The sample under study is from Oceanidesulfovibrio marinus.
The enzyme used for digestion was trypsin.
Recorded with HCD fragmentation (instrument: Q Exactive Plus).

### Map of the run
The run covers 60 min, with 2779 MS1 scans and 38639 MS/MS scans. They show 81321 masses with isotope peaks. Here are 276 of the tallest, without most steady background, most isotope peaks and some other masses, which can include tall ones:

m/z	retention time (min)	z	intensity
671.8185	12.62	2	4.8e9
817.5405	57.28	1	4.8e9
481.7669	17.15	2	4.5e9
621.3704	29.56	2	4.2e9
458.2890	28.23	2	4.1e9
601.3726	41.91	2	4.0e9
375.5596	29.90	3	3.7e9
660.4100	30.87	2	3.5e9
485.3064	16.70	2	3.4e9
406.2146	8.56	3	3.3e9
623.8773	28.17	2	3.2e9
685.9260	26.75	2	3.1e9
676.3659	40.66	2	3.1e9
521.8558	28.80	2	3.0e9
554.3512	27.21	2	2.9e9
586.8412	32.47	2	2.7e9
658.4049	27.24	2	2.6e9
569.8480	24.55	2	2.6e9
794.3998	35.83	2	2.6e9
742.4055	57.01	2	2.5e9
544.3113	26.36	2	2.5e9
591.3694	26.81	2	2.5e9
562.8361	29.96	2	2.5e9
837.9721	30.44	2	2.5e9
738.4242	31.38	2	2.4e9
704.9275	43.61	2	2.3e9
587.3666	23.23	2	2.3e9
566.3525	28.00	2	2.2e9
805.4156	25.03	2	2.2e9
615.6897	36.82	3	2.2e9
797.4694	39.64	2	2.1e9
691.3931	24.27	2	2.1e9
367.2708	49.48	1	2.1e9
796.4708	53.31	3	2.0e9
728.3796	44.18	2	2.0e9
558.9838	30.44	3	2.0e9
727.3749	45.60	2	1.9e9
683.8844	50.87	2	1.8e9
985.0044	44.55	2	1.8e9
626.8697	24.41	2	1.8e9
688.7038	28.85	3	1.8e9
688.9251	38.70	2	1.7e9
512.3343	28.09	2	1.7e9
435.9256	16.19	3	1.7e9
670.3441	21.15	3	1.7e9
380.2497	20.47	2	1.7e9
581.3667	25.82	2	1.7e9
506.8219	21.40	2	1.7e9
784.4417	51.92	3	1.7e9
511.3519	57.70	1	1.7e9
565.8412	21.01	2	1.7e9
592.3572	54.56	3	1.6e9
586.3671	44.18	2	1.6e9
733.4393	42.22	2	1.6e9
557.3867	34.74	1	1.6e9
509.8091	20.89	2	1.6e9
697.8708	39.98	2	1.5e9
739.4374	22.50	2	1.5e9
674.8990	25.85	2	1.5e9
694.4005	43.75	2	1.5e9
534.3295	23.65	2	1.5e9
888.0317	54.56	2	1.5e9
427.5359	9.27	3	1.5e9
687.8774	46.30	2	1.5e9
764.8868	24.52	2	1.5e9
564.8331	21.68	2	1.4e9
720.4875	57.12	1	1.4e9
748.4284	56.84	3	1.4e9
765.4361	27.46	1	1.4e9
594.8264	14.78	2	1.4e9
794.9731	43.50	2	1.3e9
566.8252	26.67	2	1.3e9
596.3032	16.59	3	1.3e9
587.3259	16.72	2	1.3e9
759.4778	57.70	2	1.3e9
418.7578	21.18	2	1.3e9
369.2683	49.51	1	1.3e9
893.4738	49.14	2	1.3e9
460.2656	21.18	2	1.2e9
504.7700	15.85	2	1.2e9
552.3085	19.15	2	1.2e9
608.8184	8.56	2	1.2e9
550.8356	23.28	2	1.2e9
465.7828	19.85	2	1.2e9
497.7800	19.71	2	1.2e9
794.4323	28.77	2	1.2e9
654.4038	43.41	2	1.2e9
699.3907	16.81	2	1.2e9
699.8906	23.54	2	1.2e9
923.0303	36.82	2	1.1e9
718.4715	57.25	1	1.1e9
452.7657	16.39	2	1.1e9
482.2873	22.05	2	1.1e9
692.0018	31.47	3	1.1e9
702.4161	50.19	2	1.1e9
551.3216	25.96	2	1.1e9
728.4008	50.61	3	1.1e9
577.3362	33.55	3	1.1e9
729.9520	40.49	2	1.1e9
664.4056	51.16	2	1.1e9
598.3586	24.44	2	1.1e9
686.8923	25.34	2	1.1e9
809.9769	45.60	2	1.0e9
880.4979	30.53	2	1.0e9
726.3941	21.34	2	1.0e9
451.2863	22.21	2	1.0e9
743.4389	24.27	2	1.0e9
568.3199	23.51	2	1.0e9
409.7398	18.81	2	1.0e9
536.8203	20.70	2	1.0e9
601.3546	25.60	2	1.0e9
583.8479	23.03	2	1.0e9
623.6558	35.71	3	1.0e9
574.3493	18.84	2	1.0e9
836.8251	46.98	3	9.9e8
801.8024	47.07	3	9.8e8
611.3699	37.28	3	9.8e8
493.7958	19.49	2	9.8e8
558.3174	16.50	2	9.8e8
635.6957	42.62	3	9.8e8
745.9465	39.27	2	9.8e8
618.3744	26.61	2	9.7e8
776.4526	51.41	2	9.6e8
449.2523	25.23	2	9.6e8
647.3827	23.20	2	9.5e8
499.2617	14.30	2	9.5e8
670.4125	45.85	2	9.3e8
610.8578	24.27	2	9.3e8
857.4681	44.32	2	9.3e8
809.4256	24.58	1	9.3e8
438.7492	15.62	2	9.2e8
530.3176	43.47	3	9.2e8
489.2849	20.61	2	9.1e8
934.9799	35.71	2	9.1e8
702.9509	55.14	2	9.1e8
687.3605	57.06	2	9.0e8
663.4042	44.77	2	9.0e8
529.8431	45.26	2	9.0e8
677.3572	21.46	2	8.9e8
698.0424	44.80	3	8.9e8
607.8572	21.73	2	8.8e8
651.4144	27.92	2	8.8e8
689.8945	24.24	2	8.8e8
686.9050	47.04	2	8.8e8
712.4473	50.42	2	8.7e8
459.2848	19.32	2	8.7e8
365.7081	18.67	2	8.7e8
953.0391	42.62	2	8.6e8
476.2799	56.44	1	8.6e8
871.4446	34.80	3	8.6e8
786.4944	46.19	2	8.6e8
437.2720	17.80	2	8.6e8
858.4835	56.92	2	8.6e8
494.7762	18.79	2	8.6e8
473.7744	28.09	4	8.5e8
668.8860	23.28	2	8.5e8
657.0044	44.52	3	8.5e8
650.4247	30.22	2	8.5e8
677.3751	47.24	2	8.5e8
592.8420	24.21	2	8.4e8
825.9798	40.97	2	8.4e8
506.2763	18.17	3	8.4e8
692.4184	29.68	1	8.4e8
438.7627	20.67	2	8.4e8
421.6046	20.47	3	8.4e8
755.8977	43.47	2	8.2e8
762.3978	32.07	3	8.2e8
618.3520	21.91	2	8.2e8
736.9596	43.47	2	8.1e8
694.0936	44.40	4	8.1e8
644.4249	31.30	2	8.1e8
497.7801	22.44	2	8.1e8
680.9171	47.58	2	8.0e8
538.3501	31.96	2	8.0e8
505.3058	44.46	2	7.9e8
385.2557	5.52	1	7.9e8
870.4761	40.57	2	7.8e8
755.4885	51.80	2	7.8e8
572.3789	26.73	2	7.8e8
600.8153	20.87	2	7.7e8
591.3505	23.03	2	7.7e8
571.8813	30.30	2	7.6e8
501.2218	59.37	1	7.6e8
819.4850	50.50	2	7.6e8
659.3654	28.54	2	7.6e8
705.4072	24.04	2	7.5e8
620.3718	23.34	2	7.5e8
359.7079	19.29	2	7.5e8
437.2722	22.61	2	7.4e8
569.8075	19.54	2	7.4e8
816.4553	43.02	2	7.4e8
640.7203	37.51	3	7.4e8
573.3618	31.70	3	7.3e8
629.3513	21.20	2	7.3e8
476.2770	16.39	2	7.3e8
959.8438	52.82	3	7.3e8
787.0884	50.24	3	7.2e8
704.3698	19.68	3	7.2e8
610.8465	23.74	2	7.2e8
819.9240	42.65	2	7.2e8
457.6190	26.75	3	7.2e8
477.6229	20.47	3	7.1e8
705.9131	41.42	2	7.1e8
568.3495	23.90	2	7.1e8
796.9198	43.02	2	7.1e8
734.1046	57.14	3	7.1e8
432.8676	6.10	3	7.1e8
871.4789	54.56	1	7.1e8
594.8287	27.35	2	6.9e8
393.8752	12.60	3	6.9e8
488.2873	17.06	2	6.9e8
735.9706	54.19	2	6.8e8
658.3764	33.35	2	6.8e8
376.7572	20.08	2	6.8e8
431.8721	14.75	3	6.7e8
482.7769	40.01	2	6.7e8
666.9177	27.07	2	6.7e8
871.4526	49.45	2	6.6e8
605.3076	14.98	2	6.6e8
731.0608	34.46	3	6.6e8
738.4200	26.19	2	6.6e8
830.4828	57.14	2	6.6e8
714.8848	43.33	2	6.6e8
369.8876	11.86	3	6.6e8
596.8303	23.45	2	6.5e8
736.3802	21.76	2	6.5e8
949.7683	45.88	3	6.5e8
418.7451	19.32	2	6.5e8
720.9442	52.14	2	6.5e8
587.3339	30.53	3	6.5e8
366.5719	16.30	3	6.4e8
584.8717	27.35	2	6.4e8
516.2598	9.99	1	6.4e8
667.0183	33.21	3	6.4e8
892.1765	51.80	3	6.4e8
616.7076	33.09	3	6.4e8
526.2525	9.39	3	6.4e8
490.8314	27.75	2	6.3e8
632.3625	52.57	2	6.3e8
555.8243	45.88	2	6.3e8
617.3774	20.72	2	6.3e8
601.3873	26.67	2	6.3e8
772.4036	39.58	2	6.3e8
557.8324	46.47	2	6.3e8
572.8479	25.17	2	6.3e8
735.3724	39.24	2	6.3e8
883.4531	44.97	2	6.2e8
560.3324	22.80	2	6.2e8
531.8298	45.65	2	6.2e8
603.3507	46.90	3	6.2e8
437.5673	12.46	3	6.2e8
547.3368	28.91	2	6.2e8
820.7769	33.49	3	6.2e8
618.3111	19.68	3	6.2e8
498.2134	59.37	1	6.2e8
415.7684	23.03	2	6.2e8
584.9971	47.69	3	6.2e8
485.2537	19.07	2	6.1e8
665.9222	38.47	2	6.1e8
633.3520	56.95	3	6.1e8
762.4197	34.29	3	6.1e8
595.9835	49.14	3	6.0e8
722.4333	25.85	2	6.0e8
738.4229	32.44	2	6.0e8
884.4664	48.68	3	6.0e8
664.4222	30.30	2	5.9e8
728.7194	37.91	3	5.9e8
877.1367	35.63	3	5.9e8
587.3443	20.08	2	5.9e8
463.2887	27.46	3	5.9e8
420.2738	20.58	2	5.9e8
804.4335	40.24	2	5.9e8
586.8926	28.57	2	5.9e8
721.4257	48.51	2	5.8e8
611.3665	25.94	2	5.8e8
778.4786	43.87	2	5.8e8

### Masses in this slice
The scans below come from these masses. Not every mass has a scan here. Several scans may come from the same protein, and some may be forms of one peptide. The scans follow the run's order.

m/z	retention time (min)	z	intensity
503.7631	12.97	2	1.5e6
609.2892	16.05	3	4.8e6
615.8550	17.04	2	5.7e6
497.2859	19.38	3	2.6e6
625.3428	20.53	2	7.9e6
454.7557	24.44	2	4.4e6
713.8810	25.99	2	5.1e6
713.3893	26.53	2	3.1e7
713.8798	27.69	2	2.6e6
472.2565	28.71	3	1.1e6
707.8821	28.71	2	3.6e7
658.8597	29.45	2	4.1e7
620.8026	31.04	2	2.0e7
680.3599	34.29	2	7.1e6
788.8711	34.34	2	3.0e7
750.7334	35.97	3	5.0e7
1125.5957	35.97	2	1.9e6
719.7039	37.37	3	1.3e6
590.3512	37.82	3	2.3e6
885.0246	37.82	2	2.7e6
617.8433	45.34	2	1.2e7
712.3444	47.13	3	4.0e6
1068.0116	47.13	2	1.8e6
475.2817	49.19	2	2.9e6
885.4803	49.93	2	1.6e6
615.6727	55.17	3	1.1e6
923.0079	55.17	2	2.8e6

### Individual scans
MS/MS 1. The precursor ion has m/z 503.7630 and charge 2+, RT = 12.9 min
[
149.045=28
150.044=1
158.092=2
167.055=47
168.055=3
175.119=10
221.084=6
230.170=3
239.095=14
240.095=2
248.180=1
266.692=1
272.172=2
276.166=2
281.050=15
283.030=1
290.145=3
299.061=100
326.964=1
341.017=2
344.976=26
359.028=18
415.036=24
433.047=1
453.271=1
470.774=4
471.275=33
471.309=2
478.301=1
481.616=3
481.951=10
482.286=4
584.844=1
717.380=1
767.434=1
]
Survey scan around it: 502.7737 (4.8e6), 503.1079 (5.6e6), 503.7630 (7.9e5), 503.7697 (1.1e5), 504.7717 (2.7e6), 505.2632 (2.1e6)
Peak identities:
158.092,y1-NH3
175.119,y1
230.170,tag ion
290.145,y2
717.380,b5
Candidates, best first:
1) (tmt)-AVGMEDR (strong)
Protein: Alpha-D-ribose 1-methylphosphonate 5-triphosphate diphosphatase (E8L03_15965, A0ABX6NI67)

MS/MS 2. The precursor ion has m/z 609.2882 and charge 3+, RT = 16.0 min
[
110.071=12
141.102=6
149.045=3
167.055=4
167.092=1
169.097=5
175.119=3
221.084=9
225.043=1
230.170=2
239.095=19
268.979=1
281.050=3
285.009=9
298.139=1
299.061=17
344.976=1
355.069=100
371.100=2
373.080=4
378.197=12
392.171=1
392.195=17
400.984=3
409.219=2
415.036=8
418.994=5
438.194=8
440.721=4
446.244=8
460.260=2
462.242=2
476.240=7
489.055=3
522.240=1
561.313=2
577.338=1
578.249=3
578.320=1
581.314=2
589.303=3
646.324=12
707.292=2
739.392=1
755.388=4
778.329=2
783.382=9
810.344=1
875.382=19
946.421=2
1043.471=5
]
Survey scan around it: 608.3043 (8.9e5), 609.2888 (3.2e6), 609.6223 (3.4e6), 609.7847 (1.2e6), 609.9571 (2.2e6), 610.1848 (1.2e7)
Peak identities:
110.071,Imm-H
175.119,y1
230.170,tag ion
298.139,internal PAE
392.171,y3
392.195,b5++
438.194,y7++
440.721,b6++
460.260,b2
476.240,b7++
522.240,y9++
561.313,a3
578.249,y4
589.303,b3
646.324,b4
707.292,y5
755.388,a5
778.329,y6
783.382,b5
875.382,y7
946.421,y8
1043.471,y9
Candidates, best first:
1) (tmt)-TEEGHPAPAEWGC(cam)R (very strong)
Protein: Uncharacterized protein (DQK91_21490, A0A6P1Z9S8)

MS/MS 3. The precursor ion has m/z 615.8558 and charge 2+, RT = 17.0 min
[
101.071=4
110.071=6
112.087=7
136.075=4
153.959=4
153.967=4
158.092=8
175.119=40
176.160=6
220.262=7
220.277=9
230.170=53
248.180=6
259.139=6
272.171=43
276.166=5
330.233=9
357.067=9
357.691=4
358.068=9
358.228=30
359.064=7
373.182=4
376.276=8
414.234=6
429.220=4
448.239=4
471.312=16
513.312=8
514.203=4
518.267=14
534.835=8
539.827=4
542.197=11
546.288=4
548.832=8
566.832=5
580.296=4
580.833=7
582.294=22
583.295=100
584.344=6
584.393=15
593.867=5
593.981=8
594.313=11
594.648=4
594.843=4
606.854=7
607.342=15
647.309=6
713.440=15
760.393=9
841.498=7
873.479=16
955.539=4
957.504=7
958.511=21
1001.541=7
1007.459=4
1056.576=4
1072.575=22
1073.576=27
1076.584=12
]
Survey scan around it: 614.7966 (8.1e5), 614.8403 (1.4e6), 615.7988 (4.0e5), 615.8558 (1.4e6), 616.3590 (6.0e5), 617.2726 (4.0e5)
Peak identities:
101.071,Imm-Q
112.087,Imm-R-NH3
158.092,y1-NH3
175.119,y1
230.170,tag ion
259.139,y2-NH3
276.166,y2
330.233,a1
358.228,b1
373.182,y3-NH3
471.312,b2
518.267,y4
584.393,b3
607.342,parent-NH3++
647.309,y5
713.440,b4
760.393,y6
841.498,b5
873.479,y7
955.539,b6
Candidates, best first:
1) (tmt)-QLIEQNTR (very strong)
Protein: histidine kinase (DQK91_01550, A0A6P1ZLH8)

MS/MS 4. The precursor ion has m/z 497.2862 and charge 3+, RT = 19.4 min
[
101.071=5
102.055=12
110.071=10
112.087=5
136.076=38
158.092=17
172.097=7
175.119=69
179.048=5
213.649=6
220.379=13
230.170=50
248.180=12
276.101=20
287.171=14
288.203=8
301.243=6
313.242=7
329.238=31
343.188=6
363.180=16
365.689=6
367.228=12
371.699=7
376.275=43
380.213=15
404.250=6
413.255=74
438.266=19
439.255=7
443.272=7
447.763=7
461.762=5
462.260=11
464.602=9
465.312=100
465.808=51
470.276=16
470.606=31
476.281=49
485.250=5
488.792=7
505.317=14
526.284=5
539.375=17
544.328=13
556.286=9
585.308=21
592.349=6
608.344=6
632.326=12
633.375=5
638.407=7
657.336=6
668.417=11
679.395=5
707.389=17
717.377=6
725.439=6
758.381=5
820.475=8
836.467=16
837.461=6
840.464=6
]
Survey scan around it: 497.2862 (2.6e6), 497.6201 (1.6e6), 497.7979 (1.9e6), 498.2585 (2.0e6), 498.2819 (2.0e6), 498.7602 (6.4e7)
Peak identities: no ion series assigned
Candidates, best first: not identified

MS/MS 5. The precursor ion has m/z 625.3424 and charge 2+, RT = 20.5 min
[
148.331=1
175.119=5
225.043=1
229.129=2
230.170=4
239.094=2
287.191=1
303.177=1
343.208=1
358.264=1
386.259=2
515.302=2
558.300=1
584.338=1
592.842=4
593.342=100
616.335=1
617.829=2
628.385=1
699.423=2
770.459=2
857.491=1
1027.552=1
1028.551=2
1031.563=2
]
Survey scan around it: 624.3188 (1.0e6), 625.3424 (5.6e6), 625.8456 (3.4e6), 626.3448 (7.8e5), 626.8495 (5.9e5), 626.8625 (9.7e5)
Peak identities:
175.119,y1
229.129,y2-NH3
230.170,tag ion
287.191,b1
358.264,a2
386.259,b2
515.302,b3
558.300,y6-CH4SO
593.342,parent-CH4SO++
616.335,parent-H2O++
628.385,b4
699.423,b5
770.459,b6
857.491,b7
Candidates, best first:
1) (tmt)-GVELAASM(ox)AR (strong)
Protein: Altronate dehydratase (E8L03_20630, A0ABX6NMA0)

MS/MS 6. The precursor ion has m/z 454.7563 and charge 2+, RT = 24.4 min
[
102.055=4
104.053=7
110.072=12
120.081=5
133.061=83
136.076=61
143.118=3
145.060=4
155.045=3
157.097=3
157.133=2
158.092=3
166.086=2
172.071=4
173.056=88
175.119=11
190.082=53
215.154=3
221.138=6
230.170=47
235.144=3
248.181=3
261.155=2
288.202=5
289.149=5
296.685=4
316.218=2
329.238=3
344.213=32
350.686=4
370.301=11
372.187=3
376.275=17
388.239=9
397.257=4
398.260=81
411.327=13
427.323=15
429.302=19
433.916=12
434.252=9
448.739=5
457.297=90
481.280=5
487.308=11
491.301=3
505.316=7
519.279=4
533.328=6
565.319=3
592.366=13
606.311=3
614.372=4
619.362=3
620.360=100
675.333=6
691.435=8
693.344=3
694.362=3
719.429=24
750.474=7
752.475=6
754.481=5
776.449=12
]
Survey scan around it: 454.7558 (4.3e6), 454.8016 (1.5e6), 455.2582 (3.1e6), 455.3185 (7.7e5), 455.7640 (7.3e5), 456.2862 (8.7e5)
Peak identities: no ion series assigned
Candidates, best first: no peptide assigned

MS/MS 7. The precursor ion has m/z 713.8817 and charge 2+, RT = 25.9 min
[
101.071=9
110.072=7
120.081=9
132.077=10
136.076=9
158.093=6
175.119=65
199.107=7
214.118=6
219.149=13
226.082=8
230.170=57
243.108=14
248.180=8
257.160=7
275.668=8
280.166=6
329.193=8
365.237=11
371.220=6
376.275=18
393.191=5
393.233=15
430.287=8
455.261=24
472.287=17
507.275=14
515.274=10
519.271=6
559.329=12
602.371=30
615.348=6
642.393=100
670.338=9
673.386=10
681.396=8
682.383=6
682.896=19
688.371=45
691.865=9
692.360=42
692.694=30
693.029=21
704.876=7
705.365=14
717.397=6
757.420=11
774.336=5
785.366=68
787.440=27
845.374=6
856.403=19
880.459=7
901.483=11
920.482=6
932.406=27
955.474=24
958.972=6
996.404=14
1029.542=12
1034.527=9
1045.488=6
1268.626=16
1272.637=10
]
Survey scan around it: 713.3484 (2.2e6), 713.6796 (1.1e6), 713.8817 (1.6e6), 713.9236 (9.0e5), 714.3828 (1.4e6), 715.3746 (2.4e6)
Peak identities:
136.076,Imm-Y
158.093,y1-NH3
175.119,y1
199.107,internal PT
230.170,tag ion
257.160,y2-NH3
365.237,a1
393.233,b1
455.261,y4-NH3
472.287,y4
507.275,b2
642.393,y6
670.338,b3
704.876,parent-H2O++
705.365,parent-NH3++
757.420,y7
785.366,b4
856.403,b5
920.482,y8
955.474,b6
1034.527,y9
Candidates, best first:
1) (tmt)-YNYN(deam)AVPTVR (very strong)
Protein: Heterodisulfide reductase subunit C (DQK91_21710, A0A6P1ZB23)

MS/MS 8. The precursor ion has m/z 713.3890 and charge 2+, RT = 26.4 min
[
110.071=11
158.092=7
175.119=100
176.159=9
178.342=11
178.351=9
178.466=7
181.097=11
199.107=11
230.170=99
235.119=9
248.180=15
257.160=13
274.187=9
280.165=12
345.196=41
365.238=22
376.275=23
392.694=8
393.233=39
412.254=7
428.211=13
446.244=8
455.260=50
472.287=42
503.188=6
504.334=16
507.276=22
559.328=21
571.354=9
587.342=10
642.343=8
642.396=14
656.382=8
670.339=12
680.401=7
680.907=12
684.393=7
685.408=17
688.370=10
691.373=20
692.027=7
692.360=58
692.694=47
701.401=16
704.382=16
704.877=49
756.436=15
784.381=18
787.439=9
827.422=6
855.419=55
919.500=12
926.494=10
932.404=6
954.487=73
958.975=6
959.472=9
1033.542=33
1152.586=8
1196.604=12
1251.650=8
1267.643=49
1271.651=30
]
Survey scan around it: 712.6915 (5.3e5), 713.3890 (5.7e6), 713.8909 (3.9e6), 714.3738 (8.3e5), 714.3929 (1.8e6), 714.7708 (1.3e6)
Compared with scan 7, the neutral mass is about 0.99 Da lighter. The peaks in common include scan 7's b1, b2, b3, y1, y4 and y6. Shifted by that mass: scan 7's b4 to 784.381, b5 to 855.419, b6 to 954.487, y7 to 756.436, y8 to 919.500.
Peak identities:
158.092,y1-NH3
175.119,y1
181.097,internal PT-H2O
199.107,internal PT
230.170,tag ion
257.160,y2-NH3
274.187,y2
365.238,a1
393.233,b1
455.260,y4-NH3
472.287,y4
507.276,b2
571.354,y5
642.343,a3
642.396,y6
670.339,b3
704.382,parent-H2O++
704.877,parent-NH3++
756.436,y7
784.381,b4
827.422,a5
855.419,b5
919.500,y8
926.494,a6
954.487,b6
1033.542,y9
1152.586,b8
1251.650,b9
Candidates, best first:
1) (tmt)-YNYNAVPTVR (very strong)
Protein: Heterodisulfide reductase subunit C (DQK91_21710, A0A6P1ZB23)

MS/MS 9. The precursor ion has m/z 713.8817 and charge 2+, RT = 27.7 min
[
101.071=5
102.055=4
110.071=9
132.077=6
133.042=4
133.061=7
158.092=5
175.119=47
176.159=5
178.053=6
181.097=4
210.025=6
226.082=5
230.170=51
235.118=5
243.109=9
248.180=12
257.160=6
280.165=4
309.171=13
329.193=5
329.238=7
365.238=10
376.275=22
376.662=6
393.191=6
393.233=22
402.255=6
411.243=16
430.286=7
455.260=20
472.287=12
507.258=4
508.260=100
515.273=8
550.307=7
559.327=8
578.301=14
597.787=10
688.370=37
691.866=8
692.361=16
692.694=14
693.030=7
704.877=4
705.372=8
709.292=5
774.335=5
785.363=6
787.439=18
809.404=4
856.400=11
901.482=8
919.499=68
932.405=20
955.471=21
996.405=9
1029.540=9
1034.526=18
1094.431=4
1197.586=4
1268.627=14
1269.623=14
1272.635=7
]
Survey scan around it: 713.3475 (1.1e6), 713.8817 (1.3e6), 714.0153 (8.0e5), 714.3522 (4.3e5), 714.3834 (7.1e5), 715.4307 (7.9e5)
Same precursor as scan 7, but 2 min later. A modification may sit on another residue here, which would move the fragments between the two sites. Shared peaks include that scan's b1, b4, b5, b6, y1, y4 and y9.
Peak identities:
158.092,y1-NH3
175.119,y1
230.170,tag ion
257.160,y2-NH3
365.238,a1
393.233,b1
455.260,y4-NH3
472.287,y4
508.260,b2
704.877,parent-H2O++
705.372,parent-NH3++
785.363,b4
856.400,b5
901.482,y8-H2O
919.499,y8
955.471,b6
1034.526,y9
Candidates, best first:
1) (tmt)-YN(deam)YNAVPTVR (very strong)
Protein: Heterodisulfide reductase subunit C (DQK91_21710, A0A6P1ZB23)

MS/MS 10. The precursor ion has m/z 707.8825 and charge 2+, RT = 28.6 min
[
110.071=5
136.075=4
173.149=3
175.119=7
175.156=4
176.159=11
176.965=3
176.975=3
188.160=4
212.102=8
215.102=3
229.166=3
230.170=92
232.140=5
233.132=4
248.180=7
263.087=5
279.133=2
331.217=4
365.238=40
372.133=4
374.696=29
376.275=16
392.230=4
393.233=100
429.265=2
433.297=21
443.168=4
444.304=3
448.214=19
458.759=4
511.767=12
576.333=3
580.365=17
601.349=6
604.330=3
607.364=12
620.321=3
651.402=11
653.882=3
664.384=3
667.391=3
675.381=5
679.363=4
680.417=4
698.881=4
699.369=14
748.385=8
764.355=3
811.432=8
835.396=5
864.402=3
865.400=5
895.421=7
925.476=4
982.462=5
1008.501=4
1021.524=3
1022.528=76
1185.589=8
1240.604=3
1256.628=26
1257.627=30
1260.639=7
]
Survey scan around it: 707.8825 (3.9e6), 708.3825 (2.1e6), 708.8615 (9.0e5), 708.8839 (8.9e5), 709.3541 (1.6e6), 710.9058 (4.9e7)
Peak identities:
136.075,Imm-Y
212.102,internal PN
230.170,tag ion
365.238,a1
372.133,internal PNC(cam)
376.275,y1
393.233,b1
433.297,y2
443.168,internal PNC(cam)A
511.767,y7++
576.333,a3
580.365,y3
604.330,b3
651.402,y4
698.881,parent-H2O++
699.369,parent-NH3++
764.355,b4
811.432,y5
835.396,b5
925.476,y6
982.462,b6
1022.528,y7
Candidates, best first:
1) (tmt)-YPNC(cam)AFGK(tmt) (very strong)
Protein: Molybdopterin molybdenumtransferase (E8L03_11875, A0ABX6NIR8)

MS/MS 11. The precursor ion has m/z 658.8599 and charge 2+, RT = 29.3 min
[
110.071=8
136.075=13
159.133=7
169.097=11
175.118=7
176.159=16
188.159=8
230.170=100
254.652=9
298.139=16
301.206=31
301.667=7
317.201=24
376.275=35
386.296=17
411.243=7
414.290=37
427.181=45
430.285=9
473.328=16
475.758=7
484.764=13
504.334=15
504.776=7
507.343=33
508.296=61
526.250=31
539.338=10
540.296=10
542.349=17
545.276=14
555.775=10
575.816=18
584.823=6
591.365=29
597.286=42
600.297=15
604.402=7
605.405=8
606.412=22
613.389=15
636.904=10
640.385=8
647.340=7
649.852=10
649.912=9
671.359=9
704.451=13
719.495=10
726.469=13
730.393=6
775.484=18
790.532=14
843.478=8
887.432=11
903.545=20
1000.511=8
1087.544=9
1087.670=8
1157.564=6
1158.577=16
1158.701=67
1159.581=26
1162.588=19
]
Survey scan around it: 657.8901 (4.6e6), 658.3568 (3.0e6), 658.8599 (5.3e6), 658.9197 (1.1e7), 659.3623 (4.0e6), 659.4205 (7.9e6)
Peak identities:
136.075,Imm-Y
230.170,tag ion
317.201,b1
376.275,y1
430.285,b2
539.338,y2
647.340,b4
649.852,parent-H2O++
887.432,y5
1000.511,y6
Candidates, best first:
1) (tmt)-SLGC(cam)MYK(tmt) (strong)
Protein: Altronate dehydratase (E8L03_20630, A0ABX6NMA0)

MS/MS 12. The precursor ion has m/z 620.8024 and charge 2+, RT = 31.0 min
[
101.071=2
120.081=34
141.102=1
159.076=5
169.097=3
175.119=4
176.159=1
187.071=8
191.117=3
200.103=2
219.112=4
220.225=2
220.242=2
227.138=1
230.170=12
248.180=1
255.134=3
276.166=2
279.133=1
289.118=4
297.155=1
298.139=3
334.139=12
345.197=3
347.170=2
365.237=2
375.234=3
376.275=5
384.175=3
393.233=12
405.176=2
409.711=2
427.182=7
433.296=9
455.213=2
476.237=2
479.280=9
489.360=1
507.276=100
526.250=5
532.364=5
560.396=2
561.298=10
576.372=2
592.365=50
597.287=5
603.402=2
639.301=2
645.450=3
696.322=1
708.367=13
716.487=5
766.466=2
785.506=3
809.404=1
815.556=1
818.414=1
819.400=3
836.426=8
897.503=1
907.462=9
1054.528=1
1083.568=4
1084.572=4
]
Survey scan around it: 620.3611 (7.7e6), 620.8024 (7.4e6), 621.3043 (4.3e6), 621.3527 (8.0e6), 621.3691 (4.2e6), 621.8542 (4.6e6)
Peak identities:
101.071,Imm-Q
120.081,Imm-F
159.076,a2
175.119,y1
187.071,b2
276.166,y2
334.139,b3
347.170,internal FAQ
375.234,y3
405.176,b4
409.711,y7-H2O++
561.298,y5
708.367,y6
818.414,y7-H2O
819.400,y7-NH3
836.426,y7
907.462,y8
1054.528,y9
Candidates, best first:
1) DAFAQFGEVTR (very strong)
Protein: RNA-binding protein (DQK91_14255, A0A6P1ZE90)

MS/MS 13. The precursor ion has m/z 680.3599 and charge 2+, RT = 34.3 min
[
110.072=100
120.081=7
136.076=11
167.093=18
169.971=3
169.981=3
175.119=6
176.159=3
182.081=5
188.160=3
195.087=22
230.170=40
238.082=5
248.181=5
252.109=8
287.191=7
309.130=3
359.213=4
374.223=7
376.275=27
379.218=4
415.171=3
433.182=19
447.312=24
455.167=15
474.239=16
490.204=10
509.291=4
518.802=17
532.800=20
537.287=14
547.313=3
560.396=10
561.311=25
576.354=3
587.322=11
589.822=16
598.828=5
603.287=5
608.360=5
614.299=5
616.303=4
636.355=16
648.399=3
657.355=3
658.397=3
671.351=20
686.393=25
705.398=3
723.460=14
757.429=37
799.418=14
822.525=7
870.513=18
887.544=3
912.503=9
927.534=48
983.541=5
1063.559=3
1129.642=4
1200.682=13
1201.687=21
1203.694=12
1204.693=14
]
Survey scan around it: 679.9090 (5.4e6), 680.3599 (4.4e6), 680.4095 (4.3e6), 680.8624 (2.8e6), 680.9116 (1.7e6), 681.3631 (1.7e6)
Peak identities:
110.072,Imm-H
136.076,Imm-Y
167.093,internal GH-CO
182.081,y1
195.087,internal GH
230.170,tag ion
252.109,internal GHG
309.130,internal GHGG
359.213,b1
415.171,y4-H2O
433.182,y4
474.239,b2
490.204,y5
532.800,b8++
561.311,b9++
587.322,b3
589.822,b10++
603.287,y6
658.397,a4
671.351,parent-H2O++
686.393,b4
757.429,b5
870.513,b6
927.534,b7
Candidates, best first:
1) (tmt)-EDIVALGHGGY (very strong)
Protein: Molybdopterin molybdenumtransferase (E8L03_11875, A0ABX6NIR8)

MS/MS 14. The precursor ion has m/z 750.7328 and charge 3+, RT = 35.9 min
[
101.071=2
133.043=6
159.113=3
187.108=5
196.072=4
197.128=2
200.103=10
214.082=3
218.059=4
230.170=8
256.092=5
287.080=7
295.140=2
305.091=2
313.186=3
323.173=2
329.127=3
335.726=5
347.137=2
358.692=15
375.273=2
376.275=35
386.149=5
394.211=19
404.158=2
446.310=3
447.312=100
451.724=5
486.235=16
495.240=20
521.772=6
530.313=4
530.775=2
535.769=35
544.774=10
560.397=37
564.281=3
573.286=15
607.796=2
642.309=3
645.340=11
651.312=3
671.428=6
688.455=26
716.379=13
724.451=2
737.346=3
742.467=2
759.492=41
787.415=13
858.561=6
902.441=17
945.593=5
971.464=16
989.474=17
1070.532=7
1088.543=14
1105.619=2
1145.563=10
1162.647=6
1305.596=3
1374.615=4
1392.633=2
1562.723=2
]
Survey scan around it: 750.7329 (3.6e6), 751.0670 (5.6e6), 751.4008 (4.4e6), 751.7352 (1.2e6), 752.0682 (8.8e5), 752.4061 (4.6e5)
Peak identities:
101.071,Imm-Q
133.043,Imm-C(cam)
159.113,internal SV-CO
187.108,internal SV
200.103,internal AQ
218.059,internal GC(cam)
230.170,tag ion
287.080,internal GC(cam)S-H2O
305.091,internal GC(cam)S
313.186,internal AQI
329.127,internal C(cam)SV-H2O
347.137,internal C(cam)SV
376.275,y1
404.158,internal SVGC(cam)
447.312,y2
530.313,b3
560.397,y3
645.340,b4
671.428,y4-NH3
688.455,y4
716.379,b5
742.467,y5-NH3
759.492,y5
787.415,b6
858.561,y6
902.441,b7
945.593,y7
971.464,b8-H2O
989.474,b8
1070.532,b9-H2O
1088.543,b9
1105.619,y8
1145.563,b10
1162.647,y9
1305.596,b11
1374.615,b12-H2O
1392.633,b12
1562.723,b14
Candidates, best first:
1) (tmt)-TAQDAADSVGC(cam)SVAQIAK(tmt) (very strong)
Protein: YbaK/EbsC family protein (E8L03_10105, A0ABX6NF61)

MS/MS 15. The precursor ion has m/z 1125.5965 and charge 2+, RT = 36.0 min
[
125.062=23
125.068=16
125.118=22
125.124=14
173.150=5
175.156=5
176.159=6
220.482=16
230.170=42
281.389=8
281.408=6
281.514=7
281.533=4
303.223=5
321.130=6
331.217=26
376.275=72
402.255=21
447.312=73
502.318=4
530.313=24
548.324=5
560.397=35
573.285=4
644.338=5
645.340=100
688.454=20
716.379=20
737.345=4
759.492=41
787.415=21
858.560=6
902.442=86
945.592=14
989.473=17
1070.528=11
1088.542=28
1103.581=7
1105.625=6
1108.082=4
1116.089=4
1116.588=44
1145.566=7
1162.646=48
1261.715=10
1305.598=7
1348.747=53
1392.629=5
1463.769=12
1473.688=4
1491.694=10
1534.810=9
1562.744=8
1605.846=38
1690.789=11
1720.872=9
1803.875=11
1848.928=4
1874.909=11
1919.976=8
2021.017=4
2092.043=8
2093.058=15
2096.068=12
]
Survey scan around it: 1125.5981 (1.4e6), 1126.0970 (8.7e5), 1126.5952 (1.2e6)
The same neutral mass as scan 14, in a different charge state and at about the same time. Shared peaks include that scan's y2, y3, y4, y5, y6, y7, y8 and y9.
Peak identities:
230.170,tag ion
303.223,a1
331.217,b1
376.275,y1
402.255,b2
447.312,y2
502.318,a3
530.313,b3
560.397,y3
645.340,b4
688.454,y4
716.379,b5
759.492,y5
787.415,b6
858.560,y6
902.442,b7
945.592,y7
989.473,b8
1070.528,b9-H2O
1088.542,b9
1105.625,y8
1116.588,parent-H2O++
1145.566,b10
1162.646,y9
1261.715,y10
1305.598,b11
1348.747,y11
1392.629,b12
1463.769,y12
1473.688,b13-H2O
1491.694,b13
1534.810,y13
1562.744,b14
1605.846,y14
1690.789,b15
1720.872,y15
1803.875,b16
1848.928,y16
1874.909,b17
1919.976,y17
Candidates, best first:
1) (tmt)-TAQDAADSVGC(cam)SVAQIAK(tmt) (very strong)
Protein: YbaK/EbsC family protein (E8L03_10105, A0ABX6NF61)

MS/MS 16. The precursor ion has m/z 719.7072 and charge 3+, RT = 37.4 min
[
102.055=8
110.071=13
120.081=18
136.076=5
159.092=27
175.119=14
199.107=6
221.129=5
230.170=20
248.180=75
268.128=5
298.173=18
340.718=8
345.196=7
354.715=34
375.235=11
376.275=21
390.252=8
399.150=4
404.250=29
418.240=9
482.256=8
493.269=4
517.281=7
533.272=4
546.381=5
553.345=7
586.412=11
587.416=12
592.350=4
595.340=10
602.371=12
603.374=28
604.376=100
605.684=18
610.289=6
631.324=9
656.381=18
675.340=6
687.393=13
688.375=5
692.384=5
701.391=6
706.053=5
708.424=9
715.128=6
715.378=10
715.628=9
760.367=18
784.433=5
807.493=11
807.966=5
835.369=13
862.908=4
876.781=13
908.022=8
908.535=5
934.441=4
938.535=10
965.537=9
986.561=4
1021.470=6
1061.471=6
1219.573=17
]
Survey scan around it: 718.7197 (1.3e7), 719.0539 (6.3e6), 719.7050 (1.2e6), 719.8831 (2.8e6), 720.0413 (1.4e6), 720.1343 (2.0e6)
Peak identities:
110.071,Imm-H
175.119,y1
230.170,tag ion
298.173,b3++
345.196,b1
354.715,b4++
404.250,b5++
418.240,y4
482.256,b2
533.272,y5
595.340,b3
610.289,y12++
675.340,y7
708.424,b4
807.493,b5
835.369,y8
934.441,y9
938.535,b6
1021.470,y10
1219.573,y12
Candidates, best first:
1) (tmt)-N(deam)HLLVMPTSVC(cam)AADTAAR (very strong)
Protein: Altronate dehydratase (E8L03_20630, A0ABX6NMA0)

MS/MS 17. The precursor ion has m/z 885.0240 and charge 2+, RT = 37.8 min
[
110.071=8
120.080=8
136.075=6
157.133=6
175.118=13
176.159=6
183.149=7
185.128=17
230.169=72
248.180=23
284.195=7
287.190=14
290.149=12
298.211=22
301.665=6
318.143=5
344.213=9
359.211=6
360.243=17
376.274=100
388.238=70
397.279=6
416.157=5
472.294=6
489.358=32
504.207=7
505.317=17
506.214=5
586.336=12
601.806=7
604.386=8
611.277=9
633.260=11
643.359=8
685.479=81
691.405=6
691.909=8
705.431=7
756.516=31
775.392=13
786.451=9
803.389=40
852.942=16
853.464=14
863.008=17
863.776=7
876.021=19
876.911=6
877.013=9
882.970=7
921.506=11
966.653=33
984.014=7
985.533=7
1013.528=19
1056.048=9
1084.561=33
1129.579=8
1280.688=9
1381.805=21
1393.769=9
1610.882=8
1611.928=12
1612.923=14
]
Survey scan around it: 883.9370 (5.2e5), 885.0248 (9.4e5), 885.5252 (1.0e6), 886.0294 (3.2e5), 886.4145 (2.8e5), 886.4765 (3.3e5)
Peak identities:
157.133,internal IA-CO
185.128,internal IA
230.169,tag ion
287.190,b1
360.243,a2
376.274,y1
388.238,b2
416.157,internal PTGC(cam)
489.358,y2
586.336,b4
643.359,b5
685.479,y4
691.405,y11++
691.909,y11++ isotope
756.516,y5
775.392,a6
803.389,b6
876.021,parent-H2O++
966.653,y7
985.533,a8
1013.528,b8
1084.561,b9
1280.688,b11
1381.805,y11
1393.769,b12
Candidates, best first:
1) (tmt)-GTPTGC(cam)PIAPVIK(tmt) (very strong)
Protein: Altronate dehydratase (E8L03_20630, A0ABX6NMA0)

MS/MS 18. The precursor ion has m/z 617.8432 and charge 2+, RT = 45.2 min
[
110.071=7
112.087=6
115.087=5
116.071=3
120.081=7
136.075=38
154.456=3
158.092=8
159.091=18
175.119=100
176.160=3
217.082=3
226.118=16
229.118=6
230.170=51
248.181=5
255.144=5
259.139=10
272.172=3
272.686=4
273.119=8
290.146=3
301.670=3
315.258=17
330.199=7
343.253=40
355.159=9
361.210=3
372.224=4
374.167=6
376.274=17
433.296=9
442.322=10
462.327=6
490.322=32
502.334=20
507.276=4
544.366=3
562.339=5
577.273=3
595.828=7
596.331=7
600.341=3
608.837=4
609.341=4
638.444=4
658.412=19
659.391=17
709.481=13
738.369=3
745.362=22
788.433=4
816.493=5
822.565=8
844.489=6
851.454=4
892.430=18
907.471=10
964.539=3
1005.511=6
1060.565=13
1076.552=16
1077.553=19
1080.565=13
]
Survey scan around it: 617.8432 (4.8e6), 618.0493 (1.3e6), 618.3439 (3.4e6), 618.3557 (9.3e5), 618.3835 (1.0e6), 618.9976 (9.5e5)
Peak identities:
112.087,Imm-R-NH3
120.081,Imm-F
158.092,y1-NH3
159.091,Imm-W
175.119,y1
217.082,internal TD
230.170,tag ion
273.119,y2-NH3
290.146,y2
315.258,a1
343.253,b1
374.167,y3-NH3
462.327,a2
490.322,b2
577.273,y4
608.837,parent-H2O++
609.341,parent-H2O++ isotope
658.412,b4
745.362,y6
816.493,a5
844.489,b5
892.430,y7
1060.565,b7
Candidates, best first:
1) (tmt)-LFPAWTDR (very strong)
Protein: 4Fe-4S dicluster domain-containing protein (E8L03_09710, A0ABX6NF03)

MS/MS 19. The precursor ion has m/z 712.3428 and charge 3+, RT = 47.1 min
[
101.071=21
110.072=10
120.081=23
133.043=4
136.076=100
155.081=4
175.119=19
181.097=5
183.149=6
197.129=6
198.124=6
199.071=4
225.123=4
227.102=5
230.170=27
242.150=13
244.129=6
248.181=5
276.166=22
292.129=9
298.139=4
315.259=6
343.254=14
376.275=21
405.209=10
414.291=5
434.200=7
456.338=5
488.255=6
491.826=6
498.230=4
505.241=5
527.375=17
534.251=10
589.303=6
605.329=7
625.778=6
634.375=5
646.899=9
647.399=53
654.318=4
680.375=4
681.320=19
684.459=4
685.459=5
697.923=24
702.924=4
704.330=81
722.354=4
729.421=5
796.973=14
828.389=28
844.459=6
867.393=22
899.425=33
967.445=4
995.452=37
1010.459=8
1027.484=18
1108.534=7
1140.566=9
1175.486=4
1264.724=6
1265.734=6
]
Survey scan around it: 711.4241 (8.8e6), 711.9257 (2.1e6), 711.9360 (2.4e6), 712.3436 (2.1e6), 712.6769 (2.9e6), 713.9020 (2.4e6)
Peak identities:
101.071,Imm-Q
120.081,Imm-F
136.076,Imm-Y
175.119,y1
230.170,tag ion
242.150,internal QL
276.166,y2
292.129,internal YQ
405.209,y3
488.255,b2
505.241,y8-H2O++
534.251,y4
589.303,b3
681.320,y5
704.330,b4
828.389,y6
867.393,b5
899.425,y7
995.452,b6
1010.459,y8-NH3
1027.484,y8
1108.534,b7
1140.566,y9
Candidates, best first:
1) (tmt)-EETDYQLQAFFEETR (very strong)
Protein: Uncharacterized protein (DQK91_19255, A0A6P1ZF49)

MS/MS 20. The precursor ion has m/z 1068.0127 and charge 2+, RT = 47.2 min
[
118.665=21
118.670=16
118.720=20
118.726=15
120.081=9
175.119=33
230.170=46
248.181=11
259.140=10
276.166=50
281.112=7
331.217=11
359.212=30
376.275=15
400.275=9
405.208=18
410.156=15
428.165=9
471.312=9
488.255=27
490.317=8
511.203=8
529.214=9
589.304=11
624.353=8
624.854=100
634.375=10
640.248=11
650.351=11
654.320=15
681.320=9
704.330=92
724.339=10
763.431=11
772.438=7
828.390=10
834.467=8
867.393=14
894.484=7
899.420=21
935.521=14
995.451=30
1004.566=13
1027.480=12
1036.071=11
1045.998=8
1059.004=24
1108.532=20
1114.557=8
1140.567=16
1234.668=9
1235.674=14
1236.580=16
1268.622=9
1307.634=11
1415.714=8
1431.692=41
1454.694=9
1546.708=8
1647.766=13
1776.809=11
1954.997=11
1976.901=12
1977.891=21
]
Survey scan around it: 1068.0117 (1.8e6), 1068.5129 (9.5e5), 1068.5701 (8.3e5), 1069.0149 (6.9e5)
The same neutral mass as scan 19, at another charge and at about the same time. Shared peaks include that scan's y1, y2, y3, y5, y6, y7, y8 and y9.
Peak identities:
120.081,Imm-F
175.119,y1
230.170,tag ion
259.140,y2-NH3
276.166,y2
331.217,a1
359.212,b1
405.208,y3
488.255,b2
589.304,b3
681.320,y5
704.330,b4
828.390,y6
867.393,b5
899.420,y7
995.451,b6
1027.480,y8
1059.004,parent-H2O++
1108.532,b7
1140.567,y9
1268.622,y10
1307.634,b9
1431.692,y11
1454.694,b10
1546.708,y12
1647.766,y13
1776.809,y14
Candidates, best first:
1) (tmt)-EETDYQLQAFFEETR (very strong)
Protein: Uncharacterized protein (DQK91_19255, A0A6P1ZF49)

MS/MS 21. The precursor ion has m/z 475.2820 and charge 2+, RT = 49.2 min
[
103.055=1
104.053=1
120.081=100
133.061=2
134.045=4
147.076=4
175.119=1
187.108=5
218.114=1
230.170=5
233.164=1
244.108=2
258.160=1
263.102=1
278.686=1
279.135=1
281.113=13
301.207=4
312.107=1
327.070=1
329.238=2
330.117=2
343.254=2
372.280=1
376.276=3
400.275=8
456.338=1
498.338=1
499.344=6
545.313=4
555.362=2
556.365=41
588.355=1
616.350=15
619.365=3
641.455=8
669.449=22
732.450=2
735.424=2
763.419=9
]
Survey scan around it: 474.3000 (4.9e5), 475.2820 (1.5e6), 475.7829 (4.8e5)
Peak identities: no ion series assigned
Candidates, best first: none found

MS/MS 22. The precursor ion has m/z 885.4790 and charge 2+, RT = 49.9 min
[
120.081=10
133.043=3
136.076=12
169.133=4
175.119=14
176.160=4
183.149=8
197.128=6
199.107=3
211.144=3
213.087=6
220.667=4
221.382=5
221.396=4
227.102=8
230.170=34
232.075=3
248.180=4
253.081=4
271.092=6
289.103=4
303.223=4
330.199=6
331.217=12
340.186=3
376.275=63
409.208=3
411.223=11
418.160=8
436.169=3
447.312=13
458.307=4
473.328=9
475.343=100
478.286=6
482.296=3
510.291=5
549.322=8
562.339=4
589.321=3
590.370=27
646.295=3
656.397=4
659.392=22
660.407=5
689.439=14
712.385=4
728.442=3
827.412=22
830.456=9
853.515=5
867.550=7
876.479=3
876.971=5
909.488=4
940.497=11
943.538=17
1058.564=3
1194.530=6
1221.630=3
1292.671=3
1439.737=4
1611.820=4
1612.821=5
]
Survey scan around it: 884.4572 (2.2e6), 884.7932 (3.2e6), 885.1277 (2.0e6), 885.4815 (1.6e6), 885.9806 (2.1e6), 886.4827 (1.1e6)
Peak identities:
120.081,Imm-F
136.076,Imm-Y
175.119,y1
230.170,tag ion
303.223,a1
331.217,b1
478.286,b2
549.322,b3
712.385,b4
827.412,b5
830.456,y7
940.497,b6
943.538,y8
1058.564,y9
1221.630,y10
1292.671,y11
1439.737,y12
Candidates, best first:
1) (tmt)-TFAYDIPVSQIMR (very strong)
Protein: Heterodisulfide reductase subunit C (DQK91_21710, A0A6P1ZB23)

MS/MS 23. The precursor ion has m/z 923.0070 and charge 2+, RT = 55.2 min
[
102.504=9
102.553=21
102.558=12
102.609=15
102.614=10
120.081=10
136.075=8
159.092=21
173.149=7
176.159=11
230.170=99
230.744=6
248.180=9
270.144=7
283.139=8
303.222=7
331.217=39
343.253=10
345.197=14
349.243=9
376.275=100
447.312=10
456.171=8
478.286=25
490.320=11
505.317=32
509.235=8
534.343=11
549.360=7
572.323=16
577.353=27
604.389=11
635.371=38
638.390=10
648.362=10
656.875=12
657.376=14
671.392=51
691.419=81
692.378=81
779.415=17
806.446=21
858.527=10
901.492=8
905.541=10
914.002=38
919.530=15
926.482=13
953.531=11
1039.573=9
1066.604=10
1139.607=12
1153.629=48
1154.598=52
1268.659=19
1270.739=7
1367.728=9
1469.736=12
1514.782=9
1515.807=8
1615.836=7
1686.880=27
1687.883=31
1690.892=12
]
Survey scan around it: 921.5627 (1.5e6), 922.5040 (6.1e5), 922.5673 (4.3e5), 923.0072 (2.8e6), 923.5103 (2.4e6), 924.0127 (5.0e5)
Peak identities:
120.081,Imm-F
230.170,tag ion
303.222,a1
331.217,b1
376.275,y1
478.286,b2
505.317,y2
549.360,a3
577.353,b3
604.389,y3
691.419,y4
692.378,b4
779.415,b5
806.446,y5
914.002,parent-H2O++
919.530,y6
926.482,b6
1039.573,b7
1066.604,y7
1153.629,y8
1154.598,b8
1268.659,y9
1367.728,y10
1469.736,b11
1514.782,y11
Candidates, best first:
1) (tmt)-TFVDSFLN(deam)SVEK(tmt) (very strong)
Protein: Heterodisulfide reductase subunit C (DQK91_21710, A0A6P1ZB23)

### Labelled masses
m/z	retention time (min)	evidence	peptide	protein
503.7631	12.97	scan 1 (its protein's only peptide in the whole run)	(tmt)-AVGMEDR	Alpha-D-ribose 1-methylphosphonate 5-triphosphate diphosphatase (A0ABX6NI67) (rests on one peptide)
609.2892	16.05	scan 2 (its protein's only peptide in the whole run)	(tmt)-TEEGHPAPAEWGC(cam)R	Uncharacterized protein (A0A6P1Z9S8) (rests on one peptide)
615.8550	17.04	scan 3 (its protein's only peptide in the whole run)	(tmt)-QLIEQNTR	histidine kinase (A0A6P1ZLH8) (rests on one peptide)
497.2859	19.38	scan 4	unknown	-
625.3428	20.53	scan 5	(tmt)-GVELAASM(ox)AR	Altronate dehydratase (A0ABX6NMA0)
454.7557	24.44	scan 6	unknown	-
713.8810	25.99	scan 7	(tmt)-YNYN(deam)AVPTVR	Heterodisulfide reductase subunit C (A0A6P1ZB23)
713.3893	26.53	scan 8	(tmt)-YNYNAVPTVR	Heterodisulfide reductase subunit C (A0A6P1ZB23)
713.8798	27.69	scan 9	(tmt)-YN(deam)YNAVPTVR	Heterodisulfide reductase subunit C (A0A6P1ZB23)
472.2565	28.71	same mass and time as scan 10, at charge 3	(tmt)-YPNC(cam)AFGK(tmt)	Molybdopterin molybdenumtransferase (A0ABX6NIR8)
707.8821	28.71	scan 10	(tmt)-YPNC(cam)AFGK(tmt)	Molybdopterin molybdenumtransferase (A0ABX6NIR8)
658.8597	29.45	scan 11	(tmt)-SLGC(cam)MYK(tmt)	Altronate dehydratase (A0ABX6NMA0)
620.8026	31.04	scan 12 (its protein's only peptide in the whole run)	DAFAQFGEVTR	RNA-binding protein (A0A6P1ZE90) (rests on one peptide)
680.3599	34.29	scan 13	(tmt)-EDIVALGHGGY	Molybdopterin molybdenumtransferase (A0ABX6NIR8)
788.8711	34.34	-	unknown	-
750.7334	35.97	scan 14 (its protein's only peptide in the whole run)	(tmt)-TAQDAADSVGC(cam)SVAQIAK(tmt)	YbaK/EbsC family protein (A0ABX6NF61) (rests on one peptide)
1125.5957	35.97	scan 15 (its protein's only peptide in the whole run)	(tmt)-TAQDAADSVGC(cam)SVAQIAK(tmt)	YbaK/EbsC family protein (A0ABX6NF61) (rests on one peptide)
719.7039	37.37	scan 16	(tmt)-N(deam)HLLVMPTSVC(cam)AADTAAR	Altronate dehydratase (A0ABX6NMA0)
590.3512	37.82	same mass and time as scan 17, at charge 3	(tmt)-GTPTGC(cam)PIAPVIK(tmt)	Altronate dehydratase (A0ABX6NMA0)
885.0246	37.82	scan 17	(tmt)-GTPTGC(cam)PIAPVIK(tmt)	Altronate dehydratase (A0ABX6NMA0)
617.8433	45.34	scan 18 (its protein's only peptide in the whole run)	(tmt)-LFPAWTDR	4Fe-4S dicluster domain-containing protein (A0ABX6NF03) (rests on one peptide)
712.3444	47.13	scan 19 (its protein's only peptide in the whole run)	(tmt)-EETDYQLQAFFEETR	Uncharacterized protein (A0A6P1ZF49) (rests on one peptide)
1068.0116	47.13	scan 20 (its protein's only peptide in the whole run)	(tmt)-EETDYQLQAFFEETR	Uncharacterized protein (A0A6P1ZF49) (rests on one peptide)
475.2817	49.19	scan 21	unknown	-
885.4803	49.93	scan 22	(tmt)-TFAYDIPVSQIMR	Heterodisulfide reductase subunit C (A0A6P1ZB23)
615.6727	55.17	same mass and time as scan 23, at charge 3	(tmt)-TFVDSFLN(deam)SVEK(tmt)	Heterodisulfide reductase subunit C (A0A6P1ZB23)
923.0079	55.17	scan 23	(tmt)-TFVDSFLN(deam)SVEK(tmt)	Heterodisulfide reductase subunit C (A0A6P1ZB23)

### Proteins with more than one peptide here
- Scans 5, 11, 16 and 17: 4 peptides of Altronate dehydratase (E8L03_20630, A0ABX6NMA0). These scans cover residues 17-34, 121-130, 247-253 and 306-318 of its 386 residues.
- Scans 7, 8, 9, 22 and 23: 3 peptides of Heterodisulfide reductase subunit C (DQK91_21710, A0A6P1ZB23). These scans cover residues 42-54 and 103-124 of its 185 residues.
- Scans 10 and 13: 2 peptides of Molybdopterin molybdenumtransferase (E8L03_11875, A0ABX6NIR8). These scans cover residues 313-323 and 332-339 of its 341 residues.